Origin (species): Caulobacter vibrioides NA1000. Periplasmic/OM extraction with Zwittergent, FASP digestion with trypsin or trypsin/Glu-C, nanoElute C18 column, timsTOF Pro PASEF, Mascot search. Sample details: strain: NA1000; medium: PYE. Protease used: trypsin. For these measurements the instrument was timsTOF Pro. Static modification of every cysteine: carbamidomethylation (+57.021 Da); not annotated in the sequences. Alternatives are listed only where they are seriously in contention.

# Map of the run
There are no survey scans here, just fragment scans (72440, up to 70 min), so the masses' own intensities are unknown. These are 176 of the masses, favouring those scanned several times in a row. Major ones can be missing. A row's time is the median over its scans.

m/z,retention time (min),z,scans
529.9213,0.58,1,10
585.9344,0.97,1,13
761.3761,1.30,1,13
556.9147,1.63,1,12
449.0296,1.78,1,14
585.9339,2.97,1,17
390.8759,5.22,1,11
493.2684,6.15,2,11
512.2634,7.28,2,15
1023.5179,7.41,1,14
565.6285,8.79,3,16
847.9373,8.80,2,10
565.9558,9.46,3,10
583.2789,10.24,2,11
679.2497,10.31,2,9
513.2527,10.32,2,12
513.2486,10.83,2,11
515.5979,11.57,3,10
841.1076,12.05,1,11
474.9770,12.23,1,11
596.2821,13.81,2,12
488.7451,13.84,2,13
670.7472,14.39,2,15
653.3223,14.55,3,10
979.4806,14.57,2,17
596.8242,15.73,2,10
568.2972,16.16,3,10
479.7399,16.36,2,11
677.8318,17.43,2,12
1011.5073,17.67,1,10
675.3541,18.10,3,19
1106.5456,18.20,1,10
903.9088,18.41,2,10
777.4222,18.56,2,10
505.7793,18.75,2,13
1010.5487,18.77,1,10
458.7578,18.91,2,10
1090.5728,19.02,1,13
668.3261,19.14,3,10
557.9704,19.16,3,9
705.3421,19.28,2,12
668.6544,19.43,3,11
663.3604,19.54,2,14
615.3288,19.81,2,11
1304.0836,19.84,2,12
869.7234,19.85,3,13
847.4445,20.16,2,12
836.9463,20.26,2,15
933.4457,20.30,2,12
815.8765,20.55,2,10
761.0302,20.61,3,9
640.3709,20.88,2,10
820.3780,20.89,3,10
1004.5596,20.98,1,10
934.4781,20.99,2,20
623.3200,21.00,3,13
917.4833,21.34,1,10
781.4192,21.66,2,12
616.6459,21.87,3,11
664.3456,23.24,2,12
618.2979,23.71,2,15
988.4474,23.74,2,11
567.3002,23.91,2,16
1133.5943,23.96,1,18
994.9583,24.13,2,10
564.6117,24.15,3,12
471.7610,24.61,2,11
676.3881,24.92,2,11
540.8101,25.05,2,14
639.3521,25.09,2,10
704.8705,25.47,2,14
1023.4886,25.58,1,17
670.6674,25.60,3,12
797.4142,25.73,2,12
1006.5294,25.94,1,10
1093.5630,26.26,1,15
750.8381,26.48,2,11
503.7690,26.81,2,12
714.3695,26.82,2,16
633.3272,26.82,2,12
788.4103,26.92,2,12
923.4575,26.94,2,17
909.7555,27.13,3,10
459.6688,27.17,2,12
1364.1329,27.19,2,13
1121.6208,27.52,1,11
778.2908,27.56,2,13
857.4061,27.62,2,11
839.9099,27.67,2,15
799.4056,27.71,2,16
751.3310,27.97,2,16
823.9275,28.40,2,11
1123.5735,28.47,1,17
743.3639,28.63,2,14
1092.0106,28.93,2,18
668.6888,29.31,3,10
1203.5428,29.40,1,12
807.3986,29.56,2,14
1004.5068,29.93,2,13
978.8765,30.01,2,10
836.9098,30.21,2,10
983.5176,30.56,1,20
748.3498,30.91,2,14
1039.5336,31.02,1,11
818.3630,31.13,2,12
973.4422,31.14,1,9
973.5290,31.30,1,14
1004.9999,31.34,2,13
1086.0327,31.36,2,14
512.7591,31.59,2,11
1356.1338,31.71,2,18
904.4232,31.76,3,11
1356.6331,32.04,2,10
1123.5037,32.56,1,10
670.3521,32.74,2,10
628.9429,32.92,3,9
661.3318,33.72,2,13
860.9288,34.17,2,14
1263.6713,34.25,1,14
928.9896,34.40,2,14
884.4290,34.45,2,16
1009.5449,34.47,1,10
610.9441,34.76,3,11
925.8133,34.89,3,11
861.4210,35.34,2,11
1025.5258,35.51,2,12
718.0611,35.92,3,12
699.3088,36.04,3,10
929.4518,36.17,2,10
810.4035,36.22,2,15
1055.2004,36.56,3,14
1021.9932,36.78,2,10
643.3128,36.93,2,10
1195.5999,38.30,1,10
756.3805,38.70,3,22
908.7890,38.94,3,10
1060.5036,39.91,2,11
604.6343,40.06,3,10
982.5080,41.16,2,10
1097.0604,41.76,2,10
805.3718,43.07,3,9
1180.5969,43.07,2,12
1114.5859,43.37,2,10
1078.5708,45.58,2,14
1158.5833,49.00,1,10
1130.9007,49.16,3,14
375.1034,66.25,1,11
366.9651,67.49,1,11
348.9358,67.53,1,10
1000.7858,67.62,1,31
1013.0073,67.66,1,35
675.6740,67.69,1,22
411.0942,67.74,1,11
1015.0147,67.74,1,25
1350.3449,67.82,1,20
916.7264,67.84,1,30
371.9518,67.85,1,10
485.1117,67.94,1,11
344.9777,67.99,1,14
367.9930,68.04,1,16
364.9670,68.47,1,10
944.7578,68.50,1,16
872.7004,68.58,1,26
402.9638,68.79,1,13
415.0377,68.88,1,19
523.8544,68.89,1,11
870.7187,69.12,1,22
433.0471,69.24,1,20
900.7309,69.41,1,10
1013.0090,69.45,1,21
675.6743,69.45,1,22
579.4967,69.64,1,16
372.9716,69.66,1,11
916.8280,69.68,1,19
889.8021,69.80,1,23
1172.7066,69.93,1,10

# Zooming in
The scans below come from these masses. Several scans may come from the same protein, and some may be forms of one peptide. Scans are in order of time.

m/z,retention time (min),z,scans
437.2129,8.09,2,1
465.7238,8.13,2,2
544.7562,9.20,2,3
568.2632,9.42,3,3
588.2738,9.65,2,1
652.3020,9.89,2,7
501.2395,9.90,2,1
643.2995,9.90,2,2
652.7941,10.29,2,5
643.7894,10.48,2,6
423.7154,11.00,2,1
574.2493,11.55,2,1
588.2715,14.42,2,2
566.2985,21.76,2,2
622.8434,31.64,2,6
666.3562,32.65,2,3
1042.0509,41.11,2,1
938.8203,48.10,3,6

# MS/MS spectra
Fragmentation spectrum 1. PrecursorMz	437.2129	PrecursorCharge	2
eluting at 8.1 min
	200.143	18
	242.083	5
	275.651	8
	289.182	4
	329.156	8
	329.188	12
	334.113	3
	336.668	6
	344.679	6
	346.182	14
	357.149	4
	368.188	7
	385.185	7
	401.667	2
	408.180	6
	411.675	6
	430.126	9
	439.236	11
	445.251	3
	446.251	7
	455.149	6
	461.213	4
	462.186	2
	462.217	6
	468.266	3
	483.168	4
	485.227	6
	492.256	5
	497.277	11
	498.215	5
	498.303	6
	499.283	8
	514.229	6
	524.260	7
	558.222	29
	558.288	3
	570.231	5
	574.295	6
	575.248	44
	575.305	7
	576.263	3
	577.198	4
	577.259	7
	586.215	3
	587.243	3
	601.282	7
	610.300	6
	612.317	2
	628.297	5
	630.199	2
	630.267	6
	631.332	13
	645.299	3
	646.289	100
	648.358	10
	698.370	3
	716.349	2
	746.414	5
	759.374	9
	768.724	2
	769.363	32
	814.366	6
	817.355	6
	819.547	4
Peak annotations:
y_3: 346.182
y_4: 461.213
y_5: 575.248
y_6: 646.289
y_7: 759.374
y_3-NH3: 329.156
y_5-NH3: 558.222
Rank 1: NLANDNGR, 99%
Source protein: TonB dependent receptor (CCNA_03615, A0A0H3CDK2)

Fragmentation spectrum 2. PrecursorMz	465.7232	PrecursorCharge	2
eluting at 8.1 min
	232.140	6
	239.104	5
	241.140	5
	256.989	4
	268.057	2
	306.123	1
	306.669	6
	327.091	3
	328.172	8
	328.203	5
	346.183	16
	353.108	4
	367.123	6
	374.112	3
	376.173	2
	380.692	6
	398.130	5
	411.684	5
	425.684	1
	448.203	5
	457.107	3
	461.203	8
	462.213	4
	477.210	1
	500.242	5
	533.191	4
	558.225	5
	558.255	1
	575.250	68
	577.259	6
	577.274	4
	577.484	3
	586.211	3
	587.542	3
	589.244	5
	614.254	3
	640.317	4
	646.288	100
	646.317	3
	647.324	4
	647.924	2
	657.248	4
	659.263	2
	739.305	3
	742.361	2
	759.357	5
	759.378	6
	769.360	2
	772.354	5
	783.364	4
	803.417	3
Compared with scan 1, the neutral mass is about 57.02 Da heavier. Shared peaks include that scan's y_3, y_4, y_5, y_6 and y_7.
Peak annotations:
y_2: 232.140
y_3: 346.183
y_4: 461.203
y_5: 575.250
y_6: 646.288
y_7: 759.378
y_3-H2O: 328.172
y_5-NH3: 558.225
b_8-NH3: 739.305
Rank 1: GNLANDNGR, 99%
Source protein: TonB dependent receptor (CCNA_03615, A0A0H3CDK2)

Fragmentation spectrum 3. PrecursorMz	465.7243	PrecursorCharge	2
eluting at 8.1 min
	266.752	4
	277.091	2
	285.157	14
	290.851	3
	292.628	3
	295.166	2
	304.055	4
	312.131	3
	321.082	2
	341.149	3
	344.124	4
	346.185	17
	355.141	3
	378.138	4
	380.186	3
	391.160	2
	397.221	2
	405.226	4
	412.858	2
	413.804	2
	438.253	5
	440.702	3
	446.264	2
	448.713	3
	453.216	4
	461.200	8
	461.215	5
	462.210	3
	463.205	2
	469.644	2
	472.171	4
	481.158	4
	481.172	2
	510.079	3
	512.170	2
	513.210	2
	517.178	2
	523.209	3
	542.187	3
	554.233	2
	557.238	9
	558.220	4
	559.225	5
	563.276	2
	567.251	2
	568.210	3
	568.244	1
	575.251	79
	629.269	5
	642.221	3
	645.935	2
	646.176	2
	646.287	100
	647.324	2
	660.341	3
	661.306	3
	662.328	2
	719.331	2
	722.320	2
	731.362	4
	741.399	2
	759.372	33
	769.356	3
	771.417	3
Same precursor as scan 2 and at about the same time. Shared peaks include that scan's y_3, y_4, y_5, y_6 and y_7.
Peak annotations:
y_3: 346.185
y_4: 461.215
y_5: 575.251
y_6: 646.287
y_7: 759.372
y_7^2+: 380.186
b_3: 285.157
y_5-H2O: 557.238
y_5-NH3: 558.220
y_6-NH3: 629.269
b_5-NH3: 453.216
b_6-H2O: 567.251
b_6-NH3: 568.244
Rank 1: GNLANDNGR, 99%
Source protein: TonB dependent receptor (CCNA_03615, A0A0H3CDK2)

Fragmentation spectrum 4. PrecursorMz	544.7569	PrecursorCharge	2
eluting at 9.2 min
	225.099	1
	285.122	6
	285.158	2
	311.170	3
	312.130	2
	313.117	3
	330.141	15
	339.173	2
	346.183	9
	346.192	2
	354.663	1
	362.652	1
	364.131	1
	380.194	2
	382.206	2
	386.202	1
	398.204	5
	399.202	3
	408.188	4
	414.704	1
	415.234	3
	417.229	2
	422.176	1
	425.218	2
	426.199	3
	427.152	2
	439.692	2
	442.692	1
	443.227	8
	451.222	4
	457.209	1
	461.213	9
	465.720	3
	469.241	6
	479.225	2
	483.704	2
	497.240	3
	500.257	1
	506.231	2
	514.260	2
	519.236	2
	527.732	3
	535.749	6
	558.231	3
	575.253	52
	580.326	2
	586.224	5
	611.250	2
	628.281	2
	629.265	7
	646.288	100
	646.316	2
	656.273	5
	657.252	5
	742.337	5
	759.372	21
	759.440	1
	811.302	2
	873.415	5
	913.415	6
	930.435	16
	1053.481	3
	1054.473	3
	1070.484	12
Relative to scan 3, this peptide measures about 158.07 Da heavier. Shared peaks include scan 3's y_3, y_4, y_5, y_6, y_7 and y_7^2+. Shifted by that mass: that scan's b_3 to 443.227 (b_5 here).
Peak annotations:
y_3: 346.183
y_4: 461.213
y_5: 575.253
y_6: 646.288
y_7: 759.372
y_7^2+: 380.194
y_8: 873.415
y_9: 930.435
y_9^2+: 465.720
b_4: 330.141
b_5: 443.227
b_6: 514.260
y_5-NH3: 558.231
y_6-H2O: 628.281
y_6-NH3: 629.265
y_9-NH3: 913.415
y_9-NH3^2+: 457.209
b_4-H2O: 312.130
b_4-NH3: 313.117
b_5-H2O: 425.218
b_5-NH3: 426.199
b_6-NH3: 497.240
precursor-H2O^2+: 535.749
internal-GNL: 285.158
Rank 1: SAGNLANDNGR, 99%
Source protein: TonB dependent receptor (CCNA_03615, A0A0H3CDK2)

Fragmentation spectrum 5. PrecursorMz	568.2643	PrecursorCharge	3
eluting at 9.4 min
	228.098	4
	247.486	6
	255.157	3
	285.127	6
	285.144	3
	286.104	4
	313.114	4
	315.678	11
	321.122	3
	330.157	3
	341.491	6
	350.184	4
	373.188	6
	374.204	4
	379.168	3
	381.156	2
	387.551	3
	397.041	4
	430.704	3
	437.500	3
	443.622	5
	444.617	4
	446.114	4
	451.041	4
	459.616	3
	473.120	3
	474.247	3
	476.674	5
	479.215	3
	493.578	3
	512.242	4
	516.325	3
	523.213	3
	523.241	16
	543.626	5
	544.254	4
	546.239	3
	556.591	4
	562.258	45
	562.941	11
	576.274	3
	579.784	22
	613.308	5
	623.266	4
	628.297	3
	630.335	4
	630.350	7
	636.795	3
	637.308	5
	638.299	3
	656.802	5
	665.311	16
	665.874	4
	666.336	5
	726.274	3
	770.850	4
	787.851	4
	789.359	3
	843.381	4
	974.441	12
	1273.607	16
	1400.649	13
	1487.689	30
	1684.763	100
Peak annotations:
y_5: 630.350
y_5^2+: 315.678
y_6^2+: 373.188
y_7^2+: 430.704
y_8: 974.441
y_9^2+: 523.241
y_10^2+: 579.784
y_11^2+: 636.795
y_12^2+: 665.311
y_13: 1400.649
y_14: 1487.689
y_15^2+: 787.851
b_9: 843.381
y_5-NH3: 613.308
y_8-NH3^2+: 479.215
y_11-NH3^2+: 628.297
y_12-NH3^2+: 656.802
b_3-NH3: 286.104
precursor-H2O^3+: 562.258
Rank 1: QSSAGNLANDN[+0.9840]GRNQR, 98%
Source protein: TonB dependent receptor (CCNA_03615, A0A0H3CDK2)

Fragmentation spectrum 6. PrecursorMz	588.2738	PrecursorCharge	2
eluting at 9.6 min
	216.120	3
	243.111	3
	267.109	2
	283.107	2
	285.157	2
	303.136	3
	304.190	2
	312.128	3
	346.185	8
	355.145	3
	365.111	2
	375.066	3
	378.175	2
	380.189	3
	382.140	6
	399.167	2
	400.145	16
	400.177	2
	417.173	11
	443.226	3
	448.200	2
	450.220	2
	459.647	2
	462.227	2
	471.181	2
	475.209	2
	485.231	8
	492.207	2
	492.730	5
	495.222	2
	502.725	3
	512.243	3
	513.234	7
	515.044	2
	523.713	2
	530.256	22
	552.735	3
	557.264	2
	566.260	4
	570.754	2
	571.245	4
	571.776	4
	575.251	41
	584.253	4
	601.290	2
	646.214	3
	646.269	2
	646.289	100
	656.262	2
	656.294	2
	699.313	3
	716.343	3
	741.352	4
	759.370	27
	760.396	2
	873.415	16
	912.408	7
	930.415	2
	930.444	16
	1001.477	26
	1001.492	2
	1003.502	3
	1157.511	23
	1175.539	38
Relative to scan 4, this peptide measures about 87.03 Da heavier. Shared peaks include that scan's y_3, y_5, y_6, y_7, y_7^2+, y_8 and y_9. Moved by the same mass: scan 4's b_4 to 417.173 (b_5 here), b_5 to 530.256 (b_6 here), b_6 to 601.290 (b_7 here).
Peak annotations:
y_3: 346.185
y_5: 575.251
y_6: 646.289
y_7: 759.370
y_7^2+: 380.189
y_8: 873.415
y_9: 930.444
y_10: 1001.477
b_4: 303.136
b_5: 417.173
b_6: 530.256
b_7: 601.290
y_7-H2O: 741.352
y_10-NH3^2+: 492.730
b_5-H2O: 399.167
b_5-NH3: 400.145
b_6-H2O: 512.243
b_6-NH3: 513.234
precursor: 1175.539
internal-GNL: 285.157
Rank 1: SSAGNLANDNGR, 99%
Source protein: TonB dependent receptor (CCNA_03615, A0A0H3CDK2)

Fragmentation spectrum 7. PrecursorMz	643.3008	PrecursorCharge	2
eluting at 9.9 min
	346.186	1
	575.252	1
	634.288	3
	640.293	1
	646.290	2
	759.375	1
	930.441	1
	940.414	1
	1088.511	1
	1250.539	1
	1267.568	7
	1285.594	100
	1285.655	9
Peak annotations:
y_3: 346.186
y_5: 575.252
y_6: 646.290
y_7: 759.375
y_9: 930.441
y_11: 1088.511
b_10: 940.414
precursor-H2O^2+: 634.288
precursor: 1285.594
Rank 1: QS[-18.0106]SAGNLANDNGR, 35%
Source protein: TonB dependent receptor (CCNA_03615, A0A0H3CDK2), if the peptide is right

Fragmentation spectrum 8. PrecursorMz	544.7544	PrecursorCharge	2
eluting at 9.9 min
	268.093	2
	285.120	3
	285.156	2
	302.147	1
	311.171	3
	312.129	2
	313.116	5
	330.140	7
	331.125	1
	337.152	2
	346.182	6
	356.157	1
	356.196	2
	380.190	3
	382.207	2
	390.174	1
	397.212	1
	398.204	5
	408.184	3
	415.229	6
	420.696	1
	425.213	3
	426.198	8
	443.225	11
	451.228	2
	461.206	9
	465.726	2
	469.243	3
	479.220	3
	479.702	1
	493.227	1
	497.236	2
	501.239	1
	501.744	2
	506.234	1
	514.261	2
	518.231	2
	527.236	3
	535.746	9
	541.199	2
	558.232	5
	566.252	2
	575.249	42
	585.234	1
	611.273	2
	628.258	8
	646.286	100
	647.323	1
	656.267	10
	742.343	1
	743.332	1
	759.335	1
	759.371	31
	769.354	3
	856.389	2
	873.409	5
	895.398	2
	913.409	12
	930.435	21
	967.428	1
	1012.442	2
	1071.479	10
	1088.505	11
The same precursor as scan 4. Recurring here: that scan's y_4, y_5, y_6, y_7, y_7^2+, y_8, y_9 and y_9^2+.
Peak annotations:
y_3: 346.182
y_4: 461.206
y_5: 575.249
y_6: 646.286
y_7: 759.371
y_7^2+: 380.190
y_8: 873.409
y_9: 930.435
y_9^2+: 465.726
y_10^2+: 501.239
b_4: 330.140
b_5: 443.225
b_6: 514.261
b_8: 743.332
y_5-NH3: 558.232
y_7-NH3: 742.343
y_8-NH3: 856.389
y_9-NH3: 913.409
b_4-H2O: 312.129
b_4-NH3: 313.116
b_5-H2O: 425.213
b_5-NH3: 426.198
b_6-NH3: 497.236
b_7-NH3: 611.273
a_4: 302.147
a_5: 415.229
precursor-H2O^2+: 535.746
precursor: 1088.505
internal-GNL: 285.156
Rank 1: SAGNLANDNGR, 99%
Source protein: TonB dependent receptor (CCNA_03615, A0A0H3CDK2)

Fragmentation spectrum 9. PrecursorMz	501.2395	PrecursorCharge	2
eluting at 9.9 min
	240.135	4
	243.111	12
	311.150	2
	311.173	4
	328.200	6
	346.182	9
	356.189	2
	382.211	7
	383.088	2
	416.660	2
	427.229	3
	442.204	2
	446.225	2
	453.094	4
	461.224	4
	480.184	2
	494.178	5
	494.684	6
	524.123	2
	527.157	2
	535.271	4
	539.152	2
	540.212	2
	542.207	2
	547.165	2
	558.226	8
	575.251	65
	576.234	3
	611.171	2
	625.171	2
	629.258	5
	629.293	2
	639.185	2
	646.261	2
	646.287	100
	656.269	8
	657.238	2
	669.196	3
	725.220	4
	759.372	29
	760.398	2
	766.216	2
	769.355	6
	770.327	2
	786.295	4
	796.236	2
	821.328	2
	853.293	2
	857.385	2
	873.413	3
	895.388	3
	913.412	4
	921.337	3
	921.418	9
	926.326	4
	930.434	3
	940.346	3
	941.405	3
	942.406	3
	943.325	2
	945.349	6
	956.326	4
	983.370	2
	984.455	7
Against scan 3, this peptide measures about 71.03 Da heavier. The peaks in common include scan 3's y_3, y_5, y_6 and y_7. Moved by the same mass: that scan's b_3 to 356.189 (b_4 here).
Peak annotations:
y_3: 346.182
y_5: 575.251
y_6: 646.287
y_7: 759.372
y_8: 873.413
y_9: 930.434
b_3: 243.111
b_4: 356.189
b_5: 427.229
y_5-NH3: 558.226
y_6-NH3: 629.258
y_9-NH3: 913.412
Rank 1: AGNLANDNGR, 99%
Source protein: TonB dependent receptor (CCNA_03615, A0A0H3CDK2)

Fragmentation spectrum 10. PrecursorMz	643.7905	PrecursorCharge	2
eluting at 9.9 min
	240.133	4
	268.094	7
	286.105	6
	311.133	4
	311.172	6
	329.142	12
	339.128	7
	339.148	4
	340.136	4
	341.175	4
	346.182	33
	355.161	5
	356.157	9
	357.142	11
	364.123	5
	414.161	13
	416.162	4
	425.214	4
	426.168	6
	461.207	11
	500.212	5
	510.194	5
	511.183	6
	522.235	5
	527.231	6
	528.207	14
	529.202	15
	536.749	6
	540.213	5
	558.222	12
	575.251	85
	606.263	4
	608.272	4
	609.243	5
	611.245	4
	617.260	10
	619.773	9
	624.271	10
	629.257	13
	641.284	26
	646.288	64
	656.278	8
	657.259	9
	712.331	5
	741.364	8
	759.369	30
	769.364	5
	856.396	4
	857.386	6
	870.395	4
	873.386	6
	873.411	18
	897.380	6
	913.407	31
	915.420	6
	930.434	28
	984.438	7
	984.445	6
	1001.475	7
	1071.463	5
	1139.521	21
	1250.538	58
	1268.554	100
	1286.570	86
Compared with scan 6, the neutral mass is about 111.03 Da heavier. Shared peaks include scan 6's y_3, y_5, y_6, y_7, y_8, y_9 and y_10. Moved by the same mass: that scan's b_4 to 414.161 (b_5 here), b_5 to 528.207 (b_6 here), b_6 to 641.284 (b_7 here), b_7 to 712.331 (b_8 here).
Peak annotations:
y_3: 346.182
y_4: 461.207
y_5: 575.251
y_6: 646.288
y_7: 759.369
y_8: 873.411
y_9: 930.434
y_10: 1001.475
b_3: 286.105
b_4: 357.142
b_5: 414.161
b_6: 528.207
b_7: 641.284
b_8: 712.331
y_5-NH3: 558.222
y_6-NH3: 629.257
y_7-H2O: 741.364
y_8-NH3: 856.396
y_9-NH3: 913.407
y_10-NH3: 984.445
y_11-NH3: 1071.463
b_3-H2O: 268.094
b_4-H2O: 339.128
b_6-H2O: 510.194
b_6-NH3: 511.183
b_7-NH3: 624.271
a_4: 329.142
precursor: 1286.570
Rank 1: [-17.0265]-QSSAGNLANDNGR, 99%
Source protein: TonB dependent receptor (CCNA_03615, A0A0H3CDK2)

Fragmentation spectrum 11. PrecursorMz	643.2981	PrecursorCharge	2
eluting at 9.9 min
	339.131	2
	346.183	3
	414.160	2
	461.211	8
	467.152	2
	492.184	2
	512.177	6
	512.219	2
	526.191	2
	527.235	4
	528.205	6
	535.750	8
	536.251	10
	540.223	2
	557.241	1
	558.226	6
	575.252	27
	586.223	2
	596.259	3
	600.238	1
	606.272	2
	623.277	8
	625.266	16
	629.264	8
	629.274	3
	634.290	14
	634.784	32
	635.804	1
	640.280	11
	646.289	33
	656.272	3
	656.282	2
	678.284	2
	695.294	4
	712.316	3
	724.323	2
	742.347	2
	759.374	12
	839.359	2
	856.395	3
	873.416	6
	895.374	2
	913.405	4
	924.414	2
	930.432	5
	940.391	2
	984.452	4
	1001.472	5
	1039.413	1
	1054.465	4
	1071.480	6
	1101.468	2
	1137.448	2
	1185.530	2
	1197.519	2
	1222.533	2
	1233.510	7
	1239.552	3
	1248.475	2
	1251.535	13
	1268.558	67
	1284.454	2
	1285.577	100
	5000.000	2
Relative to scan 10, this peptide measures about 0.98 Da lighter. Recurring here: scan 10's y_3, y_4, y_5, y_6, y_7, y_8, y_9 and y_10.
Peak annotations:
y_3: 346.183
y_4: 461.211
y_5: 575.252
y_6: 646.289
y_7: 759.374
y_8: 873.416
y_9: 930.432
y_10: 1001.472
y_11^2+: 535.750
b_11: 1054.465
y_5-H2O: 557.241
y_5-NH3: 558.226
y_6-NH3: 629.264
y_7-NH3: 742.347
y_8-NH3: 856.395
y_9-NH3: 913.405
y_10-NH3: 984.452
y_11-NH3^2+: 527.235
b_4-NH3: 339.131
b_7-NH3: 623.277
precursor-H2O^2+: 634.290
precursor-NH3^2+: 634.784
y_11^2+ iso1: 536.251
Rank 1: QSS[-18.0106]AGNLANDNGR, 60%; else QS[-18.0106]SAGNLANDNGR, 30%
Source protein: TonB dependent receptor (CCNA_03615, A0A0H3CDK2)

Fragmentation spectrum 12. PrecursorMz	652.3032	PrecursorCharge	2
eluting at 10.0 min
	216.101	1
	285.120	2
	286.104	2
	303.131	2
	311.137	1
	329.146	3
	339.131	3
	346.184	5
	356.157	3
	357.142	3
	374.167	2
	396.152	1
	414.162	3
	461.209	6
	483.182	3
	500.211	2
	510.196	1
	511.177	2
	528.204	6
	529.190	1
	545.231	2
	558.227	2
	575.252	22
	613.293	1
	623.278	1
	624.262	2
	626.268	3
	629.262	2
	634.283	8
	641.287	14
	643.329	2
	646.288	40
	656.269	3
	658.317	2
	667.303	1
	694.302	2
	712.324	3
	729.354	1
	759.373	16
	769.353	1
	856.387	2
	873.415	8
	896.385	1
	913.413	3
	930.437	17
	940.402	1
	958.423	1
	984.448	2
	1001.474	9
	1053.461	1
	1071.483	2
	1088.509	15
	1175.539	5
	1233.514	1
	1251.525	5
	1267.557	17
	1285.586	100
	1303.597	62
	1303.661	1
Compared with scan 10, this peptide measures about 17.03 Da heavier. The peaks in common include that scan's y_3, y_4, y_5, y_6, y_7, y_8, y_9 and y_10. Moved by the same mass: that scan's b_3 to 303.131, b_4 to 374.167, b_6 to 545.231, b_7 to 658.317, b_8 to 729.354.
Peak annotations:
y_3: 346.184
y_4: 461.209
y_5: 575.252
y_6: 646.288
y_7: 759.373
y_8: 873.415
y_9: 930.437
y_10: 1001.474
y_11: 1088.509
y_12: 1175.539
b_2: 216.101
b_3: 303.131
b_4: 374.167
b_6: 545.231
b_7: 658.317
b_8: 729.354
b_10: 958.423
y_5-NH3: 558.227
y_6-NH3: 629.262
y_8-NH3: 856.387
y_9-NH3: 913.413
y_10-NH3: 984.448
y_11-NH3: 1071.483
b_3-H2O: 285.120
b_3-NH3: 286.104
b_4-H2O: 356.157
b_4-NH3: 357.142
b_5-NH3: 414.162
b_6-NH3: 528.204
b_7-NH3: 641.287
b_8-NH3: 712.324
b_10-H2O: 940.402
precursor: 1303.597
Rank 1: QSSAGNLANDNGR, 99%
Source protein: TonB dependent receptor (CCNA_03615, A0A0H3CDK2)

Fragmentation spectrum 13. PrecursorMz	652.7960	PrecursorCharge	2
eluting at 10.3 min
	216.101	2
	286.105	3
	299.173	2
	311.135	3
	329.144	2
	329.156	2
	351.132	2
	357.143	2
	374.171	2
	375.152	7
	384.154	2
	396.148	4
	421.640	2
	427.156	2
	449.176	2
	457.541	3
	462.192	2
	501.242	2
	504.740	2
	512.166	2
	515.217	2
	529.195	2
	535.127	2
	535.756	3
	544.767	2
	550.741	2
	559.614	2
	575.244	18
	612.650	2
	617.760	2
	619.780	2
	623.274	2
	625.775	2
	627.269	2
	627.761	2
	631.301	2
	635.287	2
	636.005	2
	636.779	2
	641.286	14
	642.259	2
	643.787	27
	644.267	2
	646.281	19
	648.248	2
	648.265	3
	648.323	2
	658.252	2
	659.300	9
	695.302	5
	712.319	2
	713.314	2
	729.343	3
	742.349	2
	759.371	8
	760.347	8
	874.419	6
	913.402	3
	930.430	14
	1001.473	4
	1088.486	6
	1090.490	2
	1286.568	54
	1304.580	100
Relative to scan 12, this peptide measures about 0.99 Da heavier. Recurring here: that scan's y_5, y_6, y_7, y_9, y_10 and y_11. Moved by the same mass: that scan's b_4 to 375.152, b_7 to 659.300.
Peak annotations:
y_5: 575.244
y_6: 646.281
y_7: 759.371
y_9: 930.430
y_10: 1001.473
y_10^2+: 501.242
y_11: 1088.486
y_11^2+: 544.767
b_4: 375.152
b_7: 659.300
y_3-NH3: 329.156
y_7-NH3: 742.349
y_9-NH3: 913.402
y_11-H2O^2+: 535.756
b_3-H2O: 286.105
b_4-H2O: 357.143
b_6-NH3: 529.195
b_7-H2O: 641.286
b_8-H2O: 712.319
b_8-NH3: 713.314
a_7: 631.301
precursor-H2O^2+: 643.787
precursor: 1304.580
Rank 1: Q[+0.9840]SSAGNLANDNGR, 95%
Source protein: TonB dependent receptor (CCNA_03615, A0A0H3CDK2)

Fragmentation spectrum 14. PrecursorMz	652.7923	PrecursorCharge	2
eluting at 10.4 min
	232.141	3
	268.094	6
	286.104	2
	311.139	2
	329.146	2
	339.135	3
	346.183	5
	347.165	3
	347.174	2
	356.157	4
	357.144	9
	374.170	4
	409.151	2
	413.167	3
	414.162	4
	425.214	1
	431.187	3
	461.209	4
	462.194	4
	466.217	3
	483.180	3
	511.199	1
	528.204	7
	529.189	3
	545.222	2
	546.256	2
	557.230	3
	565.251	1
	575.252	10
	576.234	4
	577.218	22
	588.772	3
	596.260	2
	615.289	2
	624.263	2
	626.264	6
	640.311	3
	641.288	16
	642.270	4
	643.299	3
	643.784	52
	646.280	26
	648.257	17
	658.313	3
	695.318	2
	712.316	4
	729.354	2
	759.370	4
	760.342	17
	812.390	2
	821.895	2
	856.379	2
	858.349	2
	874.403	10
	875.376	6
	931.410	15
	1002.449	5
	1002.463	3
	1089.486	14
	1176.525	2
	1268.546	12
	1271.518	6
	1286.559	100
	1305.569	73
Same precursor as scan 13 and at about the same time. A modification may sit on another residue here, which would move the fragments between the two sites. The peaks in common include scan 13's y_5, y_6 and y_7.
Peak annotations:
y_2: 232.141
y_3: 346.183
y_4: 461.209
y_5: 575.252
y_6: 646.280
y_7: 759.370
y_8: 874.403
y_9: 931.410
y_9^2+: 466.217
y_10: 1002.463
y_11: 1089.486
y_12: 1176.525
y_12^2+: 588.772
b_4: 374.170
b_5: 431.187
y_8-H2O: 856.379
b_3-NH3: 286.104
b_4-H2O: 356.157
b_4-NH3: 357.144
b_5-NH3: 414.162
b_6-H2O: 528.204
b_6-NH3: 529.189
b_7-H2O: 641.288
b_7-NH3: 642.270
b_8-H2O: 712.316
precursor-H2O^2+: 643.784
Rank 1: QSSAGN[+0.9840]LANDNGR, 98%
Source protein: TonB dependent receptor (CCNA_03615, A0A0H3CDK2)

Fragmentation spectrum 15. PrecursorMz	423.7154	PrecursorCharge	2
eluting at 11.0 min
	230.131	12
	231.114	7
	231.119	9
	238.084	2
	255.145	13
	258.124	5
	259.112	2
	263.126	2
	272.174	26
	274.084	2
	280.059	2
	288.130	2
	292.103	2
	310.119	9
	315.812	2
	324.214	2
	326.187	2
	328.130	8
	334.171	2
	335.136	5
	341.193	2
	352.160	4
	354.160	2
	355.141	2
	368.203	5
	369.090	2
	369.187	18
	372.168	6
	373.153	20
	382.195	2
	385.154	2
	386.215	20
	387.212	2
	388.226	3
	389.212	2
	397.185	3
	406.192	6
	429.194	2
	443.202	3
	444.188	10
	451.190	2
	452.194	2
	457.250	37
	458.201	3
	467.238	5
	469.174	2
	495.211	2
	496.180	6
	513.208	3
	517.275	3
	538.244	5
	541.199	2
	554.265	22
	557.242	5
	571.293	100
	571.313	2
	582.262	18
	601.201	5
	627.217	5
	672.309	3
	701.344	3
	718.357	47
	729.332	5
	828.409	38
Peak annotations:
y_2: 272.174
y_3: 386.215
y_4: 457.250
y_5: 571.293
y_6: 718.357
b_6: 672.309
y_2-NH3: 255.145
y_3-H2O: 368.203
y_3-NH3: 369.187
y_5-NH3: 554.265
y_6-NH3: 701.344
b_2-H2O: 258.124
b_2-NH3: 259.112
b_3-H2O: 372.168
b_3-NH3: 373.153
b_4-H2O: 443.202
b_4-NH3: 444.188
b_5-H2O: 557.242
internal-NANP: 397.185
Rank 1: QFNANPR, 99%
Source protein: TonB dependent receptor (CCNA_03615, A0A0H3CDK2)

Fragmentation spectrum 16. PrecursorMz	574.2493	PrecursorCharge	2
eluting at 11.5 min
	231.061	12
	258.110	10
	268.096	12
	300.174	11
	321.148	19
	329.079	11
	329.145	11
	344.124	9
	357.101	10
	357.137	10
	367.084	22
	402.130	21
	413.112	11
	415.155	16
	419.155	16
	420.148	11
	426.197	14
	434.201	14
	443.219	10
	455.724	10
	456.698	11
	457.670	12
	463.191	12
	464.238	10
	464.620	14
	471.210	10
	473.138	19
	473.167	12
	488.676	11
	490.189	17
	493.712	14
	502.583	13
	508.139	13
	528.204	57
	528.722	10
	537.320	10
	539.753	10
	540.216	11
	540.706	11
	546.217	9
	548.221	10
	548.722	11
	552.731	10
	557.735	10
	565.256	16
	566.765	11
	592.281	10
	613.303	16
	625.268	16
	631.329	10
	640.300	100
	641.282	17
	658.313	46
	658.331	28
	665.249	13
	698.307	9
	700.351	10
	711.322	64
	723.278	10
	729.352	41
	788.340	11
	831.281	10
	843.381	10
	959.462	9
Relative to scan 12, the neutral mass is about 156.11 Da lighter. Shared peaks include that scan's b_7 and b_8. Moved by the same mass: that scan's y_5 to 419.155 (y_4 here), y_6 to 490.189 (y_5 here).
Peak annotations:
y_4: 419.155
y_5: 490.189
b_7: 658.313
b_8: 729.352
y_4-NH3: 402.130
y_5-NH3: 473.167
b_4-NH3: 357.137
b_6-NH3: 528.204
b_7-H2O: 640.300
b_7-NH3: 641.282
internal-ANDN: 415.155
Rank 1: QSSAGNLANDNG, 70%
Source protein: TonB dependent receptor (CCNA_03615, A0A0H3CDK2), if the peptide is right

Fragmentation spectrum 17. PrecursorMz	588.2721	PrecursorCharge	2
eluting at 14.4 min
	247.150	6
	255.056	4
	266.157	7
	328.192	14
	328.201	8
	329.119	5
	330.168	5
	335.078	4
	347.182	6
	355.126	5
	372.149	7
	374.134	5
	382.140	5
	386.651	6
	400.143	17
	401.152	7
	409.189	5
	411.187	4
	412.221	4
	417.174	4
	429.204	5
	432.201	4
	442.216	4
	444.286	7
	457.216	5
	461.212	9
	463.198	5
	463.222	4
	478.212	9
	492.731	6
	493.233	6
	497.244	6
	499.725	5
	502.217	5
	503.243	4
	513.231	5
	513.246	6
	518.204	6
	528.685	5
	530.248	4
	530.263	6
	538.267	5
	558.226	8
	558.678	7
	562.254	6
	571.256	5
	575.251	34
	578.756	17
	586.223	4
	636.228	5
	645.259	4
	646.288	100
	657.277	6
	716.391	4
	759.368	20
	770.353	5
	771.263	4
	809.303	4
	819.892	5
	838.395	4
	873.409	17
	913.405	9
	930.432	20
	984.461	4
Same precursor as scan 6, but 5 min later. Recurring here: scan 6's b_5, b_6, y_5, y_6, y_7, y_8 and y_9.
Peak annotations:
y_4: 461.212
y_5: 575.251
y_6: 646.288
y_7: 759.368
y_8: 873.409
y_9: 930.432
b_5: 417.174
b_6: 530.263
y_5-NH3: 558.226
y_9-NH3: 913.405
y_9-NH3^2+: 457.216
y_10-NH3: 984.461
y_10-NH3^2+: 492.731
b_5-NH3: 400.143
b_6-NH3: 513.231
y_10-NH3^2+ iso1: 493.233
Rank 1: SSAGNLANDNGR, 99%
Source protein: TonB dependent receptor (CCNA_03615, A0A0H3CDK2)

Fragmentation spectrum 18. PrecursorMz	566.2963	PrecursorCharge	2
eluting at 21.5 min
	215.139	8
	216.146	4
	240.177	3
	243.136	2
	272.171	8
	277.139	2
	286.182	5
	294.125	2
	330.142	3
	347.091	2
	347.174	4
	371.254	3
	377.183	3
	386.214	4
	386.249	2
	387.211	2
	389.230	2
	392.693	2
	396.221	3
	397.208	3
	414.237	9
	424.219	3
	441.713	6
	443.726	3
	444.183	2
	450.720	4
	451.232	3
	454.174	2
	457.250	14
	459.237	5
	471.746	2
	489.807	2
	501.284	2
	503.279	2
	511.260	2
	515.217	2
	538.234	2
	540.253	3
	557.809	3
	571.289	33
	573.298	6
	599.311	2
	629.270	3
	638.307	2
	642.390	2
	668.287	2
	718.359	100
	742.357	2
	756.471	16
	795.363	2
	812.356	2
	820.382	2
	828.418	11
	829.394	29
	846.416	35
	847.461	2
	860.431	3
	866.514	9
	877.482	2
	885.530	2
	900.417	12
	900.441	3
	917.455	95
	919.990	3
Relative to scan 15, the neutral mass is about 285.16 Da heavier. The peaks in common include that scan's y_2, y_3, y_4, y_5 and y_6.
Peak annotations:
y_2: 272.171
y_3: 386.214
y_4: 457.250
y_5: 571.289
y_6: 718.359
y_7: 846.416
y_8: 917.455
y_8^2+: 459.237
b_2: 215.139
b_4: 414.237
b_8: 860.431
y_7-NH3: 829.394
y_8-NH3: 900.441
y_8-NH3^2+: 450.720
b_4-H2O: 396.221
b_4-NH3: 397.208
internal-AQF: 347.174
Rank 1: TLAQFNANPR, 99%
Source protein: TonB dependent receptor (CCNA_03615, A0A0H3CDK2)

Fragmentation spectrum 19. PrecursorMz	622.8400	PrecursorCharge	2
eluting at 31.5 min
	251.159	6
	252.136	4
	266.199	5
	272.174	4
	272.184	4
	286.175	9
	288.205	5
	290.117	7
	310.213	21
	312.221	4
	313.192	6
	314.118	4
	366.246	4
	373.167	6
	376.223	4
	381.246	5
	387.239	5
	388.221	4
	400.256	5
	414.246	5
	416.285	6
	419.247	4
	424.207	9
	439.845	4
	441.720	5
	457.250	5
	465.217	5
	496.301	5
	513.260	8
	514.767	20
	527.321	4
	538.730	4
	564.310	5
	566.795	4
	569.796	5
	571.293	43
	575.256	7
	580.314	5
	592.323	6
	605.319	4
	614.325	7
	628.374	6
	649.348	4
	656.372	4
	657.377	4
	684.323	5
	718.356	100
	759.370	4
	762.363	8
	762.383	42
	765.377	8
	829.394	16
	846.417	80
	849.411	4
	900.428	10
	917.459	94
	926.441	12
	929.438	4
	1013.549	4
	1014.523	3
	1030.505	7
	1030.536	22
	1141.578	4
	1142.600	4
Relative to scan 18, this peptide measures about 113.09 Da heavier. The peaks in common include that scan's y_2, y_4, y_5, y_6, y_7 and y_8. Shifted by that mass: scan 18's b_4 to 527.321 (b_5 here).
Peak annotations:
y_2: 272.174
y_4: 457.250
y_5: 571.293
y_6: 718.356
y_7: 846.417
y_8: 917.459
y_9: 1030.536
b_5: 527.321
y_7-NH3: 829.394
y_8-NH3: 900.428
b_3-H2O: 310.213
b_4-H2O: 381.246
b_6-H2O: 656.372
precursor-NH3^2+: 614.325
internal-TLA: 286.175
Rank 1: LTLAQFNANPR, 99%
Source protein: TonB dependent receptor (CCNA_03615, A0A0H3CDK2)

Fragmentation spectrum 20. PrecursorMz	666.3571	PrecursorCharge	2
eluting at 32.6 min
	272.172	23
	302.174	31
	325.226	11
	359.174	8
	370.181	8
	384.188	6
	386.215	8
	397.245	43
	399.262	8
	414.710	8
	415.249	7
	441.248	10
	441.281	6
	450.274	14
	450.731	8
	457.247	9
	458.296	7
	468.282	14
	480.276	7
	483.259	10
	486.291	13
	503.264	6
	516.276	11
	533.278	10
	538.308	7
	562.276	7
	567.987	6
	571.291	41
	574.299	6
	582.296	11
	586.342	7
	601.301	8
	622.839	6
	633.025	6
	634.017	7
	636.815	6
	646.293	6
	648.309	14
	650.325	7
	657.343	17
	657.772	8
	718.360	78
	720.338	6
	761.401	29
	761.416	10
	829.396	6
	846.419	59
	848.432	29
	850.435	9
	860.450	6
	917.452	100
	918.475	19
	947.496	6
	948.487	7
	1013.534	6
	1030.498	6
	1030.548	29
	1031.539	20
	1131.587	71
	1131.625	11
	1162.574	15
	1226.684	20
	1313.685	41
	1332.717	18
Against scan 19, this peptide measures about 87.03 Da heavier. Shared peaks include that scan's y_2, y_4, y_5, y_6, y_7, y_8 and y_9.
Peak annotations:
y_2: 272.172
y_3: 386.215
y_4: 457.247
y_5: 571.291
y_6: 718.360
y_7: 846.419
y_8: 917.452
y_9: 1030.548
y_10: 1131.587
y_11^2+: 622.839
b_3: 302.174
b_4: 415.249
b_5: 486.291
b_7: 761.416
y_7-NH3: 829.396
y_9-NH3: 1013.534
y_11-H2O: 1226.684
b_4-H2O: 397.245
b_5-H2O: 468.282
a_5: 458.296
precursor-H2O^2+: 657.343
Rank 1: SLTLAQFNANPR, 99%
Source protein: TonB dependent receptor (CCNA_03615, A0A0H3CDK2)

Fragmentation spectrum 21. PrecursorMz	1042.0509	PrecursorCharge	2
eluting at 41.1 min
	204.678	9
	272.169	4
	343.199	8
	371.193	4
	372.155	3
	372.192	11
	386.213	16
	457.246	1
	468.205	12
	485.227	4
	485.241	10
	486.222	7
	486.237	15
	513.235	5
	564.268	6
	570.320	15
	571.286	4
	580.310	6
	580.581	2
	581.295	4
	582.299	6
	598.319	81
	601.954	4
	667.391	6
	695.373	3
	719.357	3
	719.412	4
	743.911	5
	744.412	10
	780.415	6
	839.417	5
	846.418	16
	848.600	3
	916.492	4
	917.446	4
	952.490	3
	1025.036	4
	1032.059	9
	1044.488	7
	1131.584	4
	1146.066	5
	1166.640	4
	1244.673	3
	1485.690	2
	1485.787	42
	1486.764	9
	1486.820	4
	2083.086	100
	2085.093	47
Compared with scan 20, this peptide measures about 751.39 Da heavier. Shared peaks include scan 20's y_2, y_3, y_4, y_5, y_7, y_8 and y_10. Shifted by that mass: scan 20's b_4 to 1166.640 (b_11 here).
Peak annotations:
y_2: 272.169
y_3: 386.213
y_4: 457.246
y_5: 571.286
y_7: 846.418
y_8: 917.446
y_10: 1131.584
y_11: 1244.673
y_14: 1485.787
b_4: 485.241
b_5: 598.319
b_6: 695.373
b_8: 839.417
b_11: 1166.640
b_4-NH3: 468.205
b_5-H2O: 580.310
b_5-NH3: 581.295
a_5: 570.320
precursor: 2083.086
internal-QEI: 371.193
Rank 1: INQEIPGSLTLAQFNANPR, 99%
Source protein: TonB dependent receptor (CCNA_03615, A0A0H3CDK2)

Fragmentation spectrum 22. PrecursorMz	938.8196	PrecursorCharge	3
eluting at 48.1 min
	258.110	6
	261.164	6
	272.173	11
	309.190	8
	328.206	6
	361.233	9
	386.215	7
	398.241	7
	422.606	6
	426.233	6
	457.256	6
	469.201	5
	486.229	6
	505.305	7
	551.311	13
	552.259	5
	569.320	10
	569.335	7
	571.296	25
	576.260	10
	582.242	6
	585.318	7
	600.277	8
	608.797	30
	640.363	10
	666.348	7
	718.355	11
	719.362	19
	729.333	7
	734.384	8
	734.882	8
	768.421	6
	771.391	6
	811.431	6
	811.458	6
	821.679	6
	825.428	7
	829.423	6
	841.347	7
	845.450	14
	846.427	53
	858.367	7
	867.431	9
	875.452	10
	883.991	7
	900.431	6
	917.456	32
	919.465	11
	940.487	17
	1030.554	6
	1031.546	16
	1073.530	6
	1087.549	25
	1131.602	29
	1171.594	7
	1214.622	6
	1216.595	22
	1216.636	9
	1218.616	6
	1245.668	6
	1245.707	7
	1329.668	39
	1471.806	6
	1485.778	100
Relative to scan 21, this peptide measures about 731.35 Da heavier. The peaks in common include scan 21's y_2, y_3, y_4, y_5, y_7, y_8, y_10 and y_14. Shifted by that mass: that scan's b_4 to 1216.595 (b_11 here), b_5 to 1329.668 (b_12 here).
Peak annotations:
y_2: 272.173
y_3: 386.215
y_4: 457.256
y_5: 571.296
y_6: 718.355
y_7: 846.427
y_8: 917.456
y_9: 1030.554
y_10: 1131.602
y_12^2+: 666.348
y_14: 1485.778
b_2: 261.164
b_8: 845.450
b_10: 1087.549
b_11: 1216.595
b_12: 1329.668
y_8-NH3: 900.431
y_14-H2O^2+: 734.384
y_14-NH3^2+: 734.882
y_17-H2O^2+: 919.465
internal-QE: 258.110
Rank 1: FIVNGSNINQEIPGSLTLAQFNANPR, 99%
Source protein: TonB dependent receptor (CCNA_03615, A0A0H3CDK2)

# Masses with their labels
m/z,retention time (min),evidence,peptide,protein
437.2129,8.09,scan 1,NLANDNGR,TonB dependent receptor (A0A0H3CDK2)
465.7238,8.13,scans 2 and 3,GNLANDNGR,TonB dependent receptor (A0A0H3CDK2)
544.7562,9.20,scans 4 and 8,SAGNLANDNGR,TonB dependent receptor (A0A0H3CDK2)
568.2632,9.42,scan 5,QSSAGNLANDN[+0.9840]GRNQR,TonB dependent receptor (A0A0H3CDK2)
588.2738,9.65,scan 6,SSAGNLANDNGR,TonB dependent receptor (A0A0H3CDK2)
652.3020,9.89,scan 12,QSSAGNLANDNGR,TonB dependent receptor (A0A0H3CDK2)
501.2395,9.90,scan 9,AGNLANDNGR,TonB dependent receptor (A0A0H3CDK2)
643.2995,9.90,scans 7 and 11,QSS[-18.0106]AGNLANDNGR (site uncertain),TonB dependent receptor (A0A0H3CDK2)
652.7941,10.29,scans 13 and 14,QSSAGN[+0.9840]LANDNGR,TonB dependent receptor (A0A0H3CDK2)
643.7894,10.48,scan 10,[-17.0265]-QSSAGNLANDNGR,TonB dependent receptor (A0A0H3CDK2)
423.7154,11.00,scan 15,QFNANPR,TonB dependent receptor (A0A0H3CDK2)
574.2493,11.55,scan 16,QSSAGNLANDNG (uncertain),"TonB dependent receptor (A0A0H3CDK2), if the peptide is right"
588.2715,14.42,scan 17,SSAGNLANDNGR,TonB dependent receptor (A0A0H3CDK2)
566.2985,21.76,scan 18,TLAQFNANPR,TonB dependent receptor (A0A0H3CDK2)
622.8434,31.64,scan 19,LTLAQFNANPR,TonB dependent receptor (A0A0H3CDK2)
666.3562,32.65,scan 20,SLTLAQFNANPR,TonB dependent receptor (A0A0H3CDK2)
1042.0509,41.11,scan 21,INQEIPGSLTLAQFNANPR,TonB dependent receptor (A0A0H3CDK2)
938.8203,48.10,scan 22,FIVNGSNINQEIPGSLTLAQFNANPR,TonB dependent receptor (A0A0H3CDK2)

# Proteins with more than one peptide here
- Scans 1, 2, 3, 4, 5, 6, 8, 9, 10, 11, 12, 13, 14, 15, 17, 18, 19, 20, 21 and 22: 13 peptides of TonB dependent receptor (CCNA_03615, A0A0H3CDK2). These scans cover residues 249-290 of its 686 residues. Scans 7 and 16 may belong here too.